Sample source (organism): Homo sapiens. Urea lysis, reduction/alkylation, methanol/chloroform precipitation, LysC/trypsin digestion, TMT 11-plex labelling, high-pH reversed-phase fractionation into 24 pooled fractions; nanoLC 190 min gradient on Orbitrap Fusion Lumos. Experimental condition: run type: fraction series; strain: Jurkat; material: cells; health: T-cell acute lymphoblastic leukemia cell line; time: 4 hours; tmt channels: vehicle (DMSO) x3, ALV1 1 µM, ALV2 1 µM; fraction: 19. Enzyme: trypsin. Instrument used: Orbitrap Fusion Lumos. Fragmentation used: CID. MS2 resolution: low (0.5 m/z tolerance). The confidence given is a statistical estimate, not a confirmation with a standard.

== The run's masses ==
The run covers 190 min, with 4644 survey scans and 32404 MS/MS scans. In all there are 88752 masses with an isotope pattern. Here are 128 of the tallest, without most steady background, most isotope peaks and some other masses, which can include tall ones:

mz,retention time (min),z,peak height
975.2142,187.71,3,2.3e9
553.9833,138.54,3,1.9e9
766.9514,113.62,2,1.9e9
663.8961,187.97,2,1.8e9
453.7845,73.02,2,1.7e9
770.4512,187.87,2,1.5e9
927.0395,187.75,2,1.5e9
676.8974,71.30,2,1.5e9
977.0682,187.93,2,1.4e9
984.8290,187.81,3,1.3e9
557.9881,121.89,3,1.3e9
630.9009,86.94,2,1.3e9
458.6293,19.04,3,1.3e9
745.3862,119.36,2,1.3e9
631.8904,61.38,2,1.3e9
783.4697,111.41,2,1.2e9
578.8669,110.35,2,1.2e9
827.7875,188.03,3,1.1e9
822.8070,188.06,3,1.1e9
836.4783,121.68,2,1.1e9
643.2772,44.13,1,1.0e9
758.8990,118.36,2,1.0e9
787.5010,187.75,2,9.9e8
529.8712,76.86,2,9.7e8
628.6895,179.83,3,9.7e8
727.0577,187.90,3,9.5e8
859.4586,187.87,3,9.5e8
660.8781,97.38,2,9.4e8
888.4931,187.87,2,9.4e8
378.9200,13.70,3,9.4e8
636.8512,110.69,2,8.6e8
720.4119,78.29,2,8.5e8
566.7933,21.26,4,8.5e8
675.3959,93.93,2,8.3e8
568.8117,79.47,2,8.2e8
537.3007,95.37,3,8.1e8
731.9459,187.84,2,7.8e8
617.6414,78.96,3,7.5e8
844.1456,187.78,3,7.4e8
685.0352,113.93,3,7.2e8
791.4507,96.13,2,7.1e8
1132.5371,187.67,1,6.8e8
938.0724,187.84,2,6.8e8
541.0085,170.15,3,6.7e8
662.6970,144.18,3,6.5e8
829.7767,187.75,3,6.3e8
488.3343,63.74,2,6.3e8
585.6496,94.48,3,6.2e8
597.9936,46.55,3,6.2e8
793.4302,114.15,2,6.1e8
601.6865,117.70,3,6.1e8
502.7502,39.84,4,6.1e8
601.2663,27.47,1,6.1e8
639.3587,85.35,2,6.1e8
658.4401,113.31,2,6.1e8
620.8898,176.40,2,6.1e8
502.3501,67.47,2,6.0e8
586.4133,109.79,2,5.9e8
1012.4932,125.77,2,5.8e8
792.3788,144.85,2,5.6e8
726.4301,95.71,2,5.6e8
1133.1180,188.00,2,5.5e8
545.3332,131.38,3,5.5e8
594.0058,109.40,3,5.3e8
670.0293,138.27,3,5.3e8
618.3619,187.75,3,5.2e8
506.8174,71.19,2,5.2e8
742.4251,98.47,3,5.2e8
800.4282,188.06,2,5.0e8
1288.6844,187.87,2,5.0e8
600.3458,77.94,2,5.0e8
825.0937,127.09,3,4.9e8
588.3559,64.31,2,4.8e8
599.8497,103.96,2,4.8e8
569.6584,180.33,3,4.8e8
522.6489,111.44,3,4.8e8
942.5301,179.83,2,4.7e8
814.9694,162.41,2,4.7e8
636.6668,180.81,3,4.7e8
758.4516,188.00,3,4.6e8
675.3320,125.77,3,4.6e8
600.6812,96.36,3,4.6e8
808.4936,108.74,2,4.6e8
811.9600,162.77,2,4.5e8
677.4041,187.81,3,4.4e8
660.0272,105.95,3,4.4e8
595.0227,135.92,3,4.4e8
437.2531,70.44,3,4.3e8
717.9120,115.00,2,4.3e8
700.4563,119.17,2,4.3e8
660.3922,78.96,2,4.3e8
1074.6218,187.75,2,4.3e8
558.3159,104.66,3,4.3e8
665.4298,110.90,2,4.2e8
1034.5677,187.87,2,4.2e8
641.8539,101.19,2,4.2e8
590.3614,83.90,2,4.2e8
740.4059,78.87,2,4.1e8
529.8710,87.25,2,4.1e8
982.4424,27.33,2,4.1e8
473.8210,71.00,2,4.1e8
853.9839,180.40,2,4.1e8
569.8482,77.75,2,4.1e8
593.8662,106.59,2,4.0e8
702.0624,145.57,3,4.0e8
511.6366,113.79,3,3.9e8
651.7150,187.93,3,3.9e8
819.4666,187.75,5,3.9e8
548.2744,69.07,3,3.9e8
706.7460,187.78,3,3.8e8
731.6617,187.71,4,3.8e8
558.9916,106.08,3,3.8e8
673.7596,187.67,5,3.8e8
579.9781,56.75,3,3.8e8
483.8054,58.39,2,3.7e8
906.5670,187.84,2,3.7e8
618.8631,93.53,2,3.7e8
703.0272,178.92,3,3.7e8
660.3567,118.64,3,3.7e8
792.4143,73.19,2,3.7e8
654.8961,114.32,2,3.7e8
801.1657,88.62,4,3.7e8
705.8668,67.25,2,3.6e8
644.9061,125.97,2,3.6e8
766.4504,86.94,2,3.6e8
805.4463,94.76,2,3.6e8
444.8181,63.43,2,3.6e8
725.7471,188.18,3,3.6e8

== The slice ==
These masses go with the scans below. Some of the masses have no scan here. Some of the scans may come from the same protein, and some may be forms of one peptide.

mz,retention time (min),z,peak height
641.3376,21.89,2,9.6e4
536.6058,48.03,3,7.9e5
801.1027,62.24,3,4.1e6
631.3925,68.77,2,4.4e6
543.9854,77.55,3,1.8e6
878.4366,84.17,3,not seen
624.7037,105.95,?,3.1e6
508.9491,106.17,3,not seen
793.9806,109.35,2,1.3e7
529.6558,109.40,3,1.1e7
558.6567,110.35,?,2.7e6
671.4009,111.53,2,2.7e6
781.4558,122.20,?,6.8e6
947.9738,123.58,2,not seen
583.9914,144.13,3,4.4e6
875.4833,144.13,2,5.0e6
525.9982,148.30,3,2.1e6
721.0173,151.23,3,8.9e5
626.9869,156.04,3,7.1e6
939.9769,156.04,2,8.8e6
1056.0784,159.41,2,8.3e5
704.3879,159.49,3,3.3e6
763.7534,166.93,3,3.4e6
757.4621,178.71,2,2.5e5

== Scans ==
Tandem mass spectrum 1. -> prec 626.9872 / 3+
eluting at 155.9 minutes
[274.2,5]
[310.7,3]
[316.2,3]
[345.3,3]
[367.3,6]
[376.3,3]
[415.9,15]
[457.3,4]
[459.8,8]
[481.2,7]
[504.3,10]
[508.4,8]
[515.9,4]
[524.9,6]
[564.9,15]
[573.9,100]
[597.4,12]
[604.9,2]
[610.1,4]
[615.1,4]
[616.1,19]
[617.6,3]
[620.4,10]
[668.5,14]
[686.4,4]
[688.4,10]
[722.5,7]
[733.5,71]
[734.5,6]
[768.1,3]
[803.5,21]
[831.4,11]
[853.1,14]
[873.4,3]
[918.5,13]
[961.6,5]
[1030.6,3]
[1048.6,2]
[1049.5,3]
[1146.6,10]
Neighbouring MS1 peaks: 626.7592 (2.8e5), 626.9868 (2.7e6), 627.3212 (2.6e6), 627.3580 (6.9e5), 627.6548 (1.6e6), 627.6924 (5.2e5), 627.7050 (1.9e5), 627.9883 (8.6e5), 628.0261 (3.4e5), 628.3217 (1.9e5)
Marked peaks: y2 = 274.2, y3 = 345.3, y4 = 508.4, y5 = 668.5, y6 = 831.4, y7 = 918.5, y7^2+ = 459.8, y8 = 1049.5, y9 = 1146.6, y9^2+ = 573.9, b2 = 457.3, b3 = 620.4, b4 = 733.5, b5^2+ = 415.9, b6 = 961.6, b7 = 1048.6, b7^2+ = 524.9, b9^2+ = 686.4, b10^2+ = 768.1, b11^2+ = 803.5, b12^2+ = 853.1, y9-H2O^2+ = 564.9, b7-H2O = 1030.6, b7-H2O^2+ = 515.9, b8-H2O^2+ = 597.4, b4 13C = 734.5
Proposed sequence: [+229.1629]-QVYLPMSYC[+57.0215]YAVR (near certain)

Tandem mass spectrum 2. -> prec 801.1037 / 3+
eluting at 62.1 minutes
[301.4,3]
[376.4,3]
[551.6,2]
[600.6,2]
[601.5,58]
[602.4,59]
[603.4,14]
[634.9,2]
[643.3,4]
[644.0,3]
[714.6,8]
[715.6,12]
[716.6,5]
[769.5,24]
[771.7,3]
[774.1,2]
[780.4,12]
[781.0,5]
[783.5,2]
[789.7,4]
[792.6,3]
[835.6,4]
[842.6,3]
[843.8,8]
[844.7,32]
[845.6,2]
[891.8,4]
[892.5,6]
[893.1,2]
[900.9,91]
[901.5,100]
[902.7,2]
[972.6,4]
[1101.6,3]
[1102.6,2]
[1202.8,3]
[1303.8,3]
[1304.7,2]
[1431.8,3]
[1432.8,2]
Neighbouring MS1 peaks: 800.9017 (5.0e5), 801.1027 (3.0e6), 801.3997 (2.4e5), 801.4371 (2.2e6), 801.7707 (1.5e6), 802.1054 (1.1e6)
Marked peaks: y1 = 376.4, y3 = 601.5, y4 = 714.6, y5 = 842.6, y8^2+ = 600.6, y10^2+ = 715.6, y12^2+ = 843.8, b6 = 972.6, b7 = 1101.6, b8 = 1202.8, b9 = 1303.8, b10 = 1431.8, b11^2+ = 780.4, b12^2+ = 844.7, b13^2+ = 900.9, b7 13C = 1102.6, b9 13C = 1304.7, b10 13C = 1432.8
Proposed sequence: [+229.1629]-VMQQQQQ[+0.9840]TTQQQLPQK[+229.1629] (toss-up); or [+229.1629]-VMQQQ[+0.9840]QQTTQQQLPQK[+229.1629] (long shot); or [+229.1629]-VMQQ[+0.9840]QQQTTQQQLPQK[+229.1629] (long shot); or [+229.1629]-VMQ[+0.9840]QQQQTTQQQLPQK[+229.1629] (long shot)
The peaks do not settle the modification site.

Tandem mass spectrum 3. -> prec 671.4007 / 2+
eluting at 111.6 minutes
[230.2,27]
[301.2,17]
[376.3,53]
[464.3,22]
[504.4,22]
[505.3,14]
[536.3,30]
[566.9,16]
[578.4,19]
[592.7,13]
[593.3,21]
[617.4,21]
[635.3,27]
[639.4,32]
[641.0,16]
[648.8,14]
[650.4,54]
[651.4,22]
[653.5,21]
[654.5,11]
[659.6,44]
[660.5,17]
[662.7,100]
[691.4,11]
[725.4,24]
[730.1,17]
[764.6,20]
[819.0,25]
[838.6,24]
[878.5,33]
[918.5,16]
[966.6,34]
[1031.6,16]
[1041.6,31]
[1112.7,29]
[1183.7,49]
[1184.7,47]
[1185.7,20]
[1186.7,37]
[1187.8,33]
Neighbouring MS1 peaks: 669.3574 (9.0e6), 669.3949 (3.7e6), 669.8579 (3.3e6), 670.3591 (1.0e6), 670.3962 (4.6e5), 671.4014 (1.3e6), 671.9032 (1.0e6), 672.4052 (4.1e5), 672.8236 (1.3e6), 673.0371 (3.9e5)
Marked peaks: y1 = 376.3, y2 = 504.4, y3 = 617.4, y4 = 764.6, y5 = 878.5, y6 = 1041.6, b1 = 301.2, b2 = 464.3, b3 = 578.4, b4 = 725.4, b5 = 838.6, b6 = 966.6, precursor-H2O^2+ = 662.7
Proposed sequence: [+229.1629]-AYNFLQK[+229.1629] (near certain)

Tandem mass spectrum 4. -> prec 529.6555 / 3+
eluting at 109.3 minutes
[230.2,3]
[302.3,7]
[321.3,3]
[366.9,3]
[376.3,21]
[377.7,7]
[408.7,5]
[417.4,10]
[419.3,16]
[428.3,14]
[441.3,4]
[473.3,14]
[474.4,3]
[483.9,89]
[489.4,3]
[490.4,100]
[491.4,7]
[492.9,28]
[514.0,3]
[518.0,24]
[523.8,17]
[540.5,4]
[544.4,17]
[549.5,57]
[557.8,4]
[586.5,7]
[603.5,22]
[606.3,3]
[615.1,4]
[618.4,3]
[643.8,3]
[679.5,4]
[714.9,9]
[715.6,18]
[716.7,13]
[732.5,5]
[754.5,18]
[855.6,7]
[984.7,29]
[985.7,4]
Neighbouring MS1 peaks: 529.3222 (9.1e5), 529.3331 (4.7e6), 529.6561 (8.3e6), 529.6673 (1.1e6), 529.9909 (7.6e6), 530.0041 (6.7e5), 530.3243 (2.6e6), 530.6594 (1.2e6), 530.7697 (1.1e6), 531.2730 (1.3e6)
Marked peaks: y1 = 376.3, y2 = 490.4, y3 = 603.5, y3^2+ = 302.3, y4 = 732.5, y4^2+ = 366.9, y5^2+ = 417.4, b3 = 544.4, b5 = 754.5, b6 = 855.6, b6^2+ = 428.3, b7 = 984.7, b7^2+ = 492.9, b8^2+ = 549.5, b9^2+ = 606.3, y2-NH3 = 473.3, y3-NH3 = 586.5, y4-NH3 = 715.6, b6-H2O^2+ = 419.3, b7-H2O^2+ = 483.9, b8-H2O^2+ = 540.5, precursor-H2O^3+ = 523.8, y2-NH3 13C = 474.4, y2 13C = 491.4, b7 13C = 985.7
Proposed sequence: [+229.1629]-SNLPLTEINK[+229.1629] (near certain)

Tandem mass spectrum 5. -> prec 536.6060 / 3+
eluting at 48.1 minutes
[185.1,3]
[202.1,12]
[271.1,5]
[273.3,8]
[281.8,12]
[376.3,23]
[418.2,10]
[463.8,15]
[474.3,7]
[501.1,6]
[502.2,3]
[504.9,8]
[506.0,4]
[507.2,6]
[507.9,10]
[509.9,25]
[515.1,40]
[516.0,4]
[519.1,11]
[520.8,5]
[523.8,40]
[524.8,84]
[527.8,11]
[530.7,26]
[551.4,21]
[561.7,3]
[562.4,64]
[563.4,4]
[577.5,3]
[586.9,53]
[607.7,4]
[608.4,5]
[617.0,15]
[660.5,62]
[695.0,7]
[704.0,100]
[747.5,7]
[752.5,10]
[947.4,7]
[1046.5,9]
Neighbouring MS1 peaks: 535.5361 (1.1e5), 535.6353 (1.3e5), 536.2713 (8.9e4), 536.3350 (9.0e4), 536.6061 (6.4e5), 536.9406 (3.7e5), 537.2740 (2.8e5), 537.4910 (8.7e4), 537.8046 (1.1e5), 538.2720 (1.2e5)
Marked peaks: y1 = 376.3, y2 = 562.4, y2^2+ = 281.8, y6^2+ = 507.9, y7^2+ = 551.4, y8^2+ = 586.9, y9^2+ = 660.5, y10^2+ = 704.0, y11^2+ = 747.5, b2 = 202.1, b5 = 507.2, b9 = 947.4, b9^2+ = 474.3, b10 = 1046.5, b10^2+ = 523.8, b11^2+ = 617.0, y10-H2O^2+ = 695.0, b2-NH3 = 185.1, b3-H2O = 271.1, b4-H2O = 418.2, b11-H2O^2+ = 607.7, precursor-H2O^3+ = 530.7, y2 13C = 563.4
Proposed sequence: NSSFASSHEVWK[+229.1629] (near certain)

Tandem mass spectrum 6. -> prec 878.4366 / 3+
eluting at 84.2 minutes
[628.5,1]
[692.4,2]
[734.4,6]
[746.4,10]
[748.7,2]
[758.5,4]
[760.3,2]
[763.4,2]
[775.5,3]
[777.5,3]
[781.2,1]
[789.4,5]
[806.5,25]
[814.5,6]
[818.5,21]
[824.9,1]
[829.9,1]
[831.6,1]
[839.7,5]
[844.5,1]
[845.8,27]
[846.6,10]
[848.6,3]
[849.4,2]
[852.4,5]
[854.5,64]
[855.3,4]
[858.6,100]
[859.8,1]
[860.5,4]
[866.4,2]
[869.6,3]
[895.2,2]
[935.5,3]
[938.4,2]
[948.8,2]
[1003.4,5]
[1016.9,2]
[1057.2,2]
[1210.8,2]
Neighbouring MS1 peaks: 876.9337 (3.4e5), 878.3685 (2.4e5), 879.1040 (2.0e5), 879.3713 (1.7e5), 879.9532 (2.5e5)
Marked peaks: none
Proposed sequence: not identified

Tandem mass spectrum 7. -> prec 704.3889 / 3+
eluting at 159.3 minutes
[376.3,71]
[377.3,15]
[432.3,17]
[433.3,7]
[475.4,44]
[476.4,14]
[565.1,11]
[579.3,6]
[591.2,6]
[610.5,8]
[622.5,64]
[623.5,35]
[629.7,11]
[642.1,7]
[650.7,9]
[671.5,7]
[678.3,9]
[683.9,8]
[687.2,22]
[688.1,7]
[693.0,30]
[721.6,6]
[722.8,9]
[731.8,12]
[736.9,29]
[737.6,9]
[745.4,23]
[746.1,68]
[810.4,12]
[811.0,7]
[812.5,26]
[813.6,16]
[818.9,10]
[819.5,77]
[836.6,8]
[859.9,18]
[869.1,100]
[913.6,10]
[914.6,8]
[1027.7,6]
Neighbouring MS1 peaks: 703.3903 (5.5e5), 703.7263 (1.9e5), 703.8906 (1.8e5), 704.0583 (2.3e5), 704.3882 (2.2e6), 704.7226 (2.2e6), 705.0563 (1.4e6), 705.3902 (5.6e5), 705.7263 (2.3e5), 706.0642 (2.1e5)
Marked peaks: y1 = 376.3, y2 = 475.4, y3 = 622.5, y4 = 721.6, y5 = 836.6, y9^2+ = 650.7, b2 = 432.3, b6 = 812.5, b7 = 913.6, b8 = 1027.7, b9^2+ = 565.1, b12^2+ = 745.4, b13^2+ = 818.9, a5 = 671.5, y1 13C = 377.3, y2 13C = 476.4, y3 13C = 623.5, b6 13C = 813.6
Proposed sequence: [+229.1629]-SDPGLLTNTM[+15.9949]DVFVK[+229.1629] (near certain)

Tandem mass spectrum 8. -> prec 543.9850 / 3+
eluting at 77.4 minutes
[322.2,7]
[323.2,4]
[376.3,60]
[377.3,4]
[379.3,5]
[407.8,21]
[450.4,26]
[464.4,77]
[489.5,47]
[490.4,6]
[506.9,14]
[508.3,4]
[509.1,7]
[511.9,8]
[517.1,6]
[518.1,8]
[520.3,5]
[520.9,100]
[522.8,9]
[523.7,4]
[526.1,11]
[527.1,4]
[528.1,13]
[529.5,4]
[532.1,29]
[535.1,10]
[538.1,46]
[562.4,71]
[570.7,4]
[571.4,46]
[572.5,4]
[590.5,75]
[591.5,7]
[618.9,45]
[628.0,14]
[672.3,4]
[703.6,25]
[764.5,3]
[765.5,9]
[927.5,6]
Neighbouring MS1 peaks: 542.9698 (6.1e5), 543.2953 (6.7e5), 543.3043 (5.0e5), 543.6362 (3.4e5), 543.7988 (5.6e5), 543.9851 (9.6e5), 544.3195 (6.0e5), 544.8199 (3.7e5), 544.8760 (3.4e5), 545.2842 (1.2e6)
Marked peaks: y1 = 376.3, y2 = 489.5, y3 = 590.5, y4 = 703.6, b4^2+ = 379.3, b5^2+ = 407.8, b6 = 927.5, b6^2+ = 464.4, b7^2+ = 520.9, b8^2+ = 571.4, b9^2+ = 628.0, b7-H2O^2+ = 511.9, b8-H2O^2+ = 562.4, b9-H2O^2+ = 618.9, precursor-H2O^3+ = 538.1, y1 13C = 377.3, y2 13C = 490.4, y3 13C = 591.5
Proposed sequence: [+229.1629]-C[+57.0215]HETGLLTIK[+229.1629] (near certain)

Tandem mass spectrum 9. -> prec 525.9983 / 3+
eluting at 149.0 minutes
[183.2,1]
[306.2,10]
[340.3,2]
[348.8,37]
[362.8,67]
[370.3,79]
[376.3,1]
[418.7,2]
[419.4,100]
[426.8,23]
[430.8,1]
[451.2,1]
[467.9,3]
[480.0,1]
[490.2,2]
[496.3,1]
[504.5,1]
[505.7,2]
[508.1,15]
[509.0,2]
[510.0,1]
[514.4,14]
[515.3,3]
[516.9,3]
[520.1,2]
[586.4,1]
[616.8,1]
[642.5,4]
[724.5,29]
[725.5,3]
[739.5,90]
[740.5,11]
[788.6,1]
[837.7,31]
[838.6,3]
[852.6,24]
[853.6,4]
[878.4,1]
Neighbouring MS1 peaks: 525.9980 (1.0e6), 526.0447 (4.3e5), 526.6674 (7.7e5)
Marked peaks: y6 = 642.5, y7 = 739.5, y7^2+ = 370.3, y8 = 852.6, y8^2+ = 426.8, b3 = 514.4, b4^2+ = 306.2, b5 = 724.5, b5^2+ = 362.8, b6 = 837.7, b6^2+ = 419.4, b7^2+ = 467.9, b3 13C = 515.3, b5 13C = 725.5, y7 13C = 740.5, b6 13C = 838.6, y8 13C = 853.6
Proposed sequence: [+229.1629]-AVNPIIPPTGLVR (very likely)

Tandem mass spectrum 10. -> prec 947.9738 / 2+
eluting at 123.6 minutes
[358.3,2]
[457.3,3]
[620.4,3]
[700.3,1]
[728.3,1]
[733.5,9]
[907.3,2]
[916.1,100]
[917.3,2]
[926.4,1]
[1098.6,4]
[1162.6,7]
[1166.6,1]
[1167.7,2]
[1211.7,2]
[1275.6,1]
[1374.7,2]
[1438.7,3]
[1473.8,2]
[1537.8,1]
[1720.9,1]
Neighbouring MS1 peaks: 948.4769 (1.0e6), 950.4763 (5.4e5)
Relative to scan 1, this peptide measures about 15.99 Da heavier. The peaks in common include that scan's b2, b3 and b4. Shifted by that mass: that scan's y9 to 1162.6.
Marked peaks: y9 = 1162.6, y10 = 1275.6, y11 = 1438.7, y12 = 1537.8, b1 = 358.3, b2 = 457.3, b3 = 620.4, b4 = 733.5, b12 = 1720.9
Proposed sequence: [+229.1629]-QVYLPM[+15.9949]SYC[+57.0215]YAVR (very likely)

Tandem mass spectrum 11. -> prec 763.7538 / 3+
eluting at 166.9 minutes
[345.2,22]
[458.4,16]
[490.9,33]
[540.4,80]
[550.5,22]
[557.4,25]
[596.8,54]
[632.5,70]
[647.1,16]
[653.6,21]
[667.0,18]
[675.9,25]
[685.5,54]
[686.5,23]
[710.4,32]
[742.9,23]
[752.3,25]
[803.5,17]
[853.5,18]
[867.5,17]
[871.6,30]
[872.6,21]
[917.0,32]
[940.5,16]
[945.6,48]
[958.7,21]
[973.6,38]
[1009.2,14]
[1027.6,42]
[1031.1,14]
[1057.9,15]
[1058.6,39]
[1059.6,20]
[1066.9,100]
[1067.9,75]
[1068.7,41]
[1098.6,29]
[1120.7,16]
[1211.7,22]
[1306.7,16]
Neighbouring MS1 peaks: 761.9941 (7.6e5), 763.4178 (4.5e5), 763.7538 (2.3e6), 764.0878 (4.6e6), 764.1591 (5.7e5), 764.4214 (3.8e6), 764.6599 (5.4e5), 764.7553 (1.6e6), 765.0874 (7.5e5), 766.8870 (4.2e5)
Marked peaks: y8 = 1120.7, y9^2+ = 596.8, y10^2+ = 653.6, y11^2+ = 710.4, y14^2+ = 917.0, b1 = 345.2, b2 = 458.4, b3 = 557.4, b4 = 685.5, b5 = 871.6, b7 = 1098.6, b15^2+ = 1057.9, b5-H2O = 853.5, b4 13C = 686.5, b5 13C = 872.6
Proposed sequence: [+229.1629]-DIVQWLNASSGMK[+229.1629]PER (near certain)

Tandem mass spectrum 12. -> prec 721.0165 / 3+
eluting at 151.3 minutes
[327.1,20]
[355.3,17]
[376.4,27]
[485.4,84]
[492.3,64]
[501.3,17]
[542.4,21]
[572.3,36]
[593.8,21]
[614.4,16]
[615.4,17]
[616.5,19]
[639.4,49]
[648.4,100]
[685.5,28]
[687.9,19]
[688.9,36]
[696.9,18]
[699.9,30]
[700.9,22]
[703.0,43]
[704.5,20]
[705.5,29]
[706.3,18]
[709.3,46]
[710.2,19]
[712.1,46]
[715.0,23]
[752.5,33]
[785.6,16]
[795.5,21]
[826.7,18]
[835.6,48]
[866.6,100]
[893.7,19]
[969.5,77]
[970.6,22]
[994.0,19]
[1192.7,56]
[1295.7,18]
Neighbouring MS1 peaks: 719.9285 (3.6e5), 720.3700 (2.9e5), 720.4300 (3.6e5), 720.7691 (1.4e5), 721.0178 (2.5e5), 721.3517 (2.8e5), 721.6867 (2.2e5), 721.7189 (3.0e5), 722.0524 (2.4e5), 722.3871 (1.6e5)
Marked peaks: y3 = 501.3, y4 = 572.3, y5 = 709.3, y5^2+ = 355.3, y7 = 969.5, y7^2+ = 485.4, y10 = 1295.7, y10^2+ = 648.4, y11^2+ = 705.5, y13^2+ = 835.6, b2 = 492.3, b3 = 639.4, b4 = 752.5, b5 = 866.6, b8 = 1192.7, b11^2+ = 795.5, b14^2+ = 994.0, precursor-H2O^3+ = 715.0, y5 13C = 710.2, y7 13C = 970.6
Proposed sequence: [+229.1629]-FN[+0.9840]FLNPNDPYHAYYR (near certain)

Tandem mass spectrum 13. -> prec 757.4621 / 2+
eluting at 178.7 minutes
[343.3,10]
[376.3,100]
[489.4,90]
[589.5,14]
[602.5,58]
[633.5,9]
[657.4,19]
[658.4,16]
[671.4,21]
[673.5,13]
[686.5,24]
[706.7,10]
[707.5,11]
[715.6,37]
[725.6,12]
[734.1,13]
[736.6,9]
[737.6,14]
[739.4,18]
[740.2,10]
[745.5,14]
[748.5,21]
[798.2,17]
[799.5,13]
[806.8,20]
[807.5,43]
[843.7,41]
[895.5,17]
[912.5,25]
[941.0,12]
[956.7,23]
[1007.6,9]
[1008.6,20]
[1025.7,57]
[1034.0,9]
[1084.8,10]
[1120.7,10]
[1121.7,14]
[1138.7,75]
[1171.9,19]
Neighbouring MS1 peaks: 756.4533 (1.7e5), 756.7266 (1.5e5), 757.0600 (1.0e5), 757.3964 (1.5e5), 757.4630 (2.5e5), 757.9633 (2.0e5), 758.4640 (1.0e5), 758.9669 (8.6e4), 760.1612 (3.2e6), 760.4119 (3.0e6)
Marked peaks: y1 = 376.3, y2 = 489.4, y3 = 602.5, y4 = 715.6, y5 = 843.7, y6 = 956.7, y7 = 1084.8, y8 = 1171.9, b3 = 343.3, b6 = 671.4, b7 = 799.5, b8 = 912.5, b9 = 1025.7, b10 = 1138.7, b8-NH3 = 895.5, b9-H2O = 1007.6, b9-NH3 = 1008.6, b10-H2O = 1120.7, b10-NH3 = 1121.7, precursor-H2O^2+ = 748.5
Proposed sequence: NDLSQLQLLIK[+229.1629] (near certain)

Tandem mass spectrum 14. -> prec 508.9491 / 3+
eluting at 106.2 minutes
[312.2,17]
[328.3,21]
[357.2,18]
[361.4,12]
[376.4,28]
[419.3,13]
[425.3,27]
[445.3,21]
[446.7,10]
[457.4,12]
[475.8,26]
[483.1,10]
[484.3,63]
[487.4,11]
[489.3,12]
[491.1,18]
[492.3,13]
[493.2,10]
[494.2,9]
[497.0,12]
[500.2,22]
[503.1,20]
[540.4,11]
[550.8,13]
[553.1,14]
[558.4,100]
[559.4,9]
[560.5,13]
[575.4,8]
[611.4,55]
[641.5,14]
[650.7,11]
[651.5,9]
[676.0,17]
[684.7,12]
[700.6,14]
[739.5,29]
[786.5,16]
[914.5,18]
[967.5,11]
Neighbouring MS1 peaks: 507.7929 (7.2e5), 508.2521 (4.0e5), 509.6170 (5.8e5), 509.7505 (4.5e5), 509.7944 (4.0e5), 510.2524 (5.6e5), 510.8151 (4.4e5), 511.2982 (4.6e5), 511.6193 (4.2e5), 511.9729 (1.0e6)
Marked peaks: y2 = 312.2, y3 = 425.3, y4 = 611.4, y5 = 739.5, y7 = 967.5, y7^2+ = 484.3, b2 = 445.3, b3 = 558.4, b5 = 786.5, b6 = 914.5, b7^2+ = 550.8, b9^2+ = 676.0, precursor-H2O^3+ = 503.1, b3 13C = 559.4
Proposed sequence: [+229.1629]-QSLPMQWLHR (near certain)

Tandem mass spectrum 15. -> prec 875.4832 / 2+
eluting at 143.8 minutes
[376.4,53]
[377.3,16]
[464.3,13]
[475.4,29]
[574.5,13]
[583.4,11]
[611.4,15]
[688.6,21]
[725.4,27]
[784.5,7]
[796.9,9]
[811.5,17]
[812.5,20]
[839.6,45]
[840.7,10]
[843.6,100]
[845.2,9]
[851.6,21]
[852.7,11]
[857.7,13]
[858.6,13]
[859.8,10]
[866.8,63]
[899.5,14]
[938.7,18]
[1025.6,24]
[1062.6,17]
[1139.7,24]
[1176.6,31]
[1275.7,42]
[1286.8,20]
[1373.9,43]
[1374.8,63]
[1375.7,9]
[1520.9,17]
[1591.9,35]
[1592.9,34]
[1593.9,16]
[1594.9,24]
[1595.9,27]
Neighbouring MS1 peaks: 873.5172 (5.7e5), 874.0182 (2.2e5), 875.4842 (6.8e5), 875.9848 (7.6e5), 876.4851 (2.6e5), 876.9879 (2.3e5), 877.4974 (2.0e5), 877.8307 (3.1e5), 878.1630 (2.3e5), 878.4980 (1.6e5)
Marked peaks: y1 = 376.4, y2 = 475.4, y3 = 574.5, y4 = 688.6, y5 = 851.6, y6 = 938.7, y7 = 1025.6, y8 = 1139.7, y9 = 1286.8, y10 = 1373.9, b1 = 377.3, b2 = 464.3, b3 = 611.4, b4 = 725.4, b5 = 812.5, b6 = 899.5, b7 = 1062.6, b8 = 1176.6, b9 = 1275.7, b10 = 1374.8, a3 = 583.4, a5 = 784.5, precursor-H2O^2+ = 866.8, y5 13C = 852.7, b10 13C = 1375.7
Proposed sequence: [+229.1629]-FSFNSSYNVVK[+229.1629] (near certain)

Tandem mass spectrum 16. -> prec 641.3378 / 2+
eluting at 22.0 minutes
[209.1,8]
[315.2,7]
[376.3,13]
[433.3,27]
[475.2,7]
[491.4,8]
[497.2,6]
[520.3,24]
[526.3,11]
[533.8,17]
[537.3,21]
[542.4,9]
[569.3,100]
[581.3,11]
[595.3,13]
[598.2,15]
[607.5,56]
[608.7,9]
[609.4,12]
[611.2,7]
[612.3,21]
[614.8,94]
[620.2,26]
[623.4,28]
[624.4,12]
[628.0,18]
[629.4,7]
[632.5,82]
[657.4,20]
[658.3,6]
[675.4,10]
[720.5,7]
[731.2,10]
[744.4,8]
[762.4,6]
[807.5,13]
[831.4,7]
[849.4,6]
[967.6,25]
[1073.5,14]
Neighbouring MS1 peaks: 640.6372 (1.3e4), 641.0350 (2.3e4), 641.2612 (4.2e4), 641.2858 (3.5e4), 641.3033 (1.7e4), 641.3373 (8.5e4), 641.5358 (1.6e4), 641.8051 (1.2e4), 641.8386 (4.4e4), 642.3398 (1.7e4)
Marked peaks: y1 = 376.3, y2 = 433.3, y3 = 520.3, y4 = 607.5, y5 = 720.5, y6 = 807.5, y7 = 967.6, y8^2+ = 533.8, b3 = 315.2, b4 = 475.2, b6 = 675.4, b7 = 762.4, b8 = 849.4, b6-H2O = 657.4, b7-H2O = 744.4, b8-H2O = 831.4, precursor-H2O^2+ = 632.5
Proposed sequence: NTVC[+57.0215]SLSSGK[+229.1629] (near certain)

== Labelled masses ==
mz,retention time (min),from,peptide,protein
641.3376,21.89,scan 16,NTVC[+57.0215]SLSSGK[+229.1629],PLAA
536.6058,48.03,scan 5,NSSFASSHEVWK[+229.1629],POLR3F
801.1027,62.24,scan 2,[+229.1629]-VMQQQQQ[+0.9840]TTQQQLPQK[+229.1629] (site uncertain),SF3A1
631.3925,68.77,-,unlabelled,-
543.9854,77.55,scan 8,[+229.1629]-C[+57.0215]HETGLLTIK[+229.1629],RICTOR
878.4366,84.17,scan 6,unlabelled,-
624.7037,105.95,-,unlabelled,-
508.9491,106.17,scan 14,[+229.1629]-QSLPMQWLHR,LTN1
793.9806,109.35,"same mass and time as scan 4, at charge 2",[+229.1629]-SNLPLTEINK[+229.1629],POLR3F
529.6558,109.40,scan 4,[+229.1629]-SNLPLTEINK[+229.1629],POLR3F
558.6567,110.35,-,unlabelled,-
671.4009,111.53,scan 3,[+229.1629]-AYNFLQK[+229.1629],PLAA
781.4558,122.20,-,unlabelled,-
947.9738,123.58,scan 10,[+229.1629]-QVYLPM[+15.9949]SYC[+57.0215]YAVR,LSS
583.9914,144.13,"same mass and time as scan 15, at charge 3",[+229.1629]-FSFNSSYNVVK[+229.1629],SFR1
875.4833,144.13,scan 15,[+229.1629]-FSFNSSYNVVK[+229.1629],SFR1
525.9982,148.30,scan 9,[+229.1629]-AVNPIIPPTGLVR,POLR3F
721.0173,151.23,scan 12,[+229.1629]-FN[+0.9840]FLNPNDPYHAYYR,SF3A1
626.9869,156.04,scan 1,[+229.1629]-QVYLPMSYC[+57.0215]YAVR,LSS
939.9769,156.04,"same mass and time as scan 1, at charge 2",[+229.1629]-QVYLPMSYC[+57.0215]YAVR,LSS
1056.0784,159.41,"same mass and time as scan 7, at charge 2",[+229.1629]-SDPGLLTNTM[+15.9949]DVFVK[+229.1629],PRKDC
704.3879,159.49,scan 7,[+229.1629]-SDPGLLTNTM[+15.9949]DVFVK[+229.1629],PRKDC
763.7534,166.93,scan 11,[+229.1629]-DIVQWLNASSGMK[+229.1629]PER,RICTOR
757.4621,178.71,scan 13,NDLSQLQLLIK[+229.1629],SFR1

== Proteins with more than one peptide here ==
- Scans 2 and 12: 2 peptides of Splicing factor 3A subunit 1 (SF3A1, Q15459). These scans cover residues 81-95 and 116-131 of its 793 residues.
- Scans 3 and 16: 2 peptides of Phospholipase A-2-activating protein (PLAA, Q9Y263). These scans cover residues 113-122 and 430-436 of its 795 residues.
- Scans 4, 5 and 9: 3 peptides of DNA-directed RNA polymerase III subunit RPC6 (POLR3F, Q9H1D9). These scans cover residues 116-125, 207-218 and 272-284 of its 316 residues.
- Scans 8 and 11: 2 peptides of Rapamycin-insensitive companion of mTOR (RICTOR, Q6R327). These scans cover residues 629-644 and 1631-1640 of its 1708 residues.
- Scans 13 and 15: 2 peptides of Swi5-dependent recombination DNA repair protein 1 homolog (SFR1, Q86XK3). These scans cover residues 60-70 and 183-193 of its 245 residues.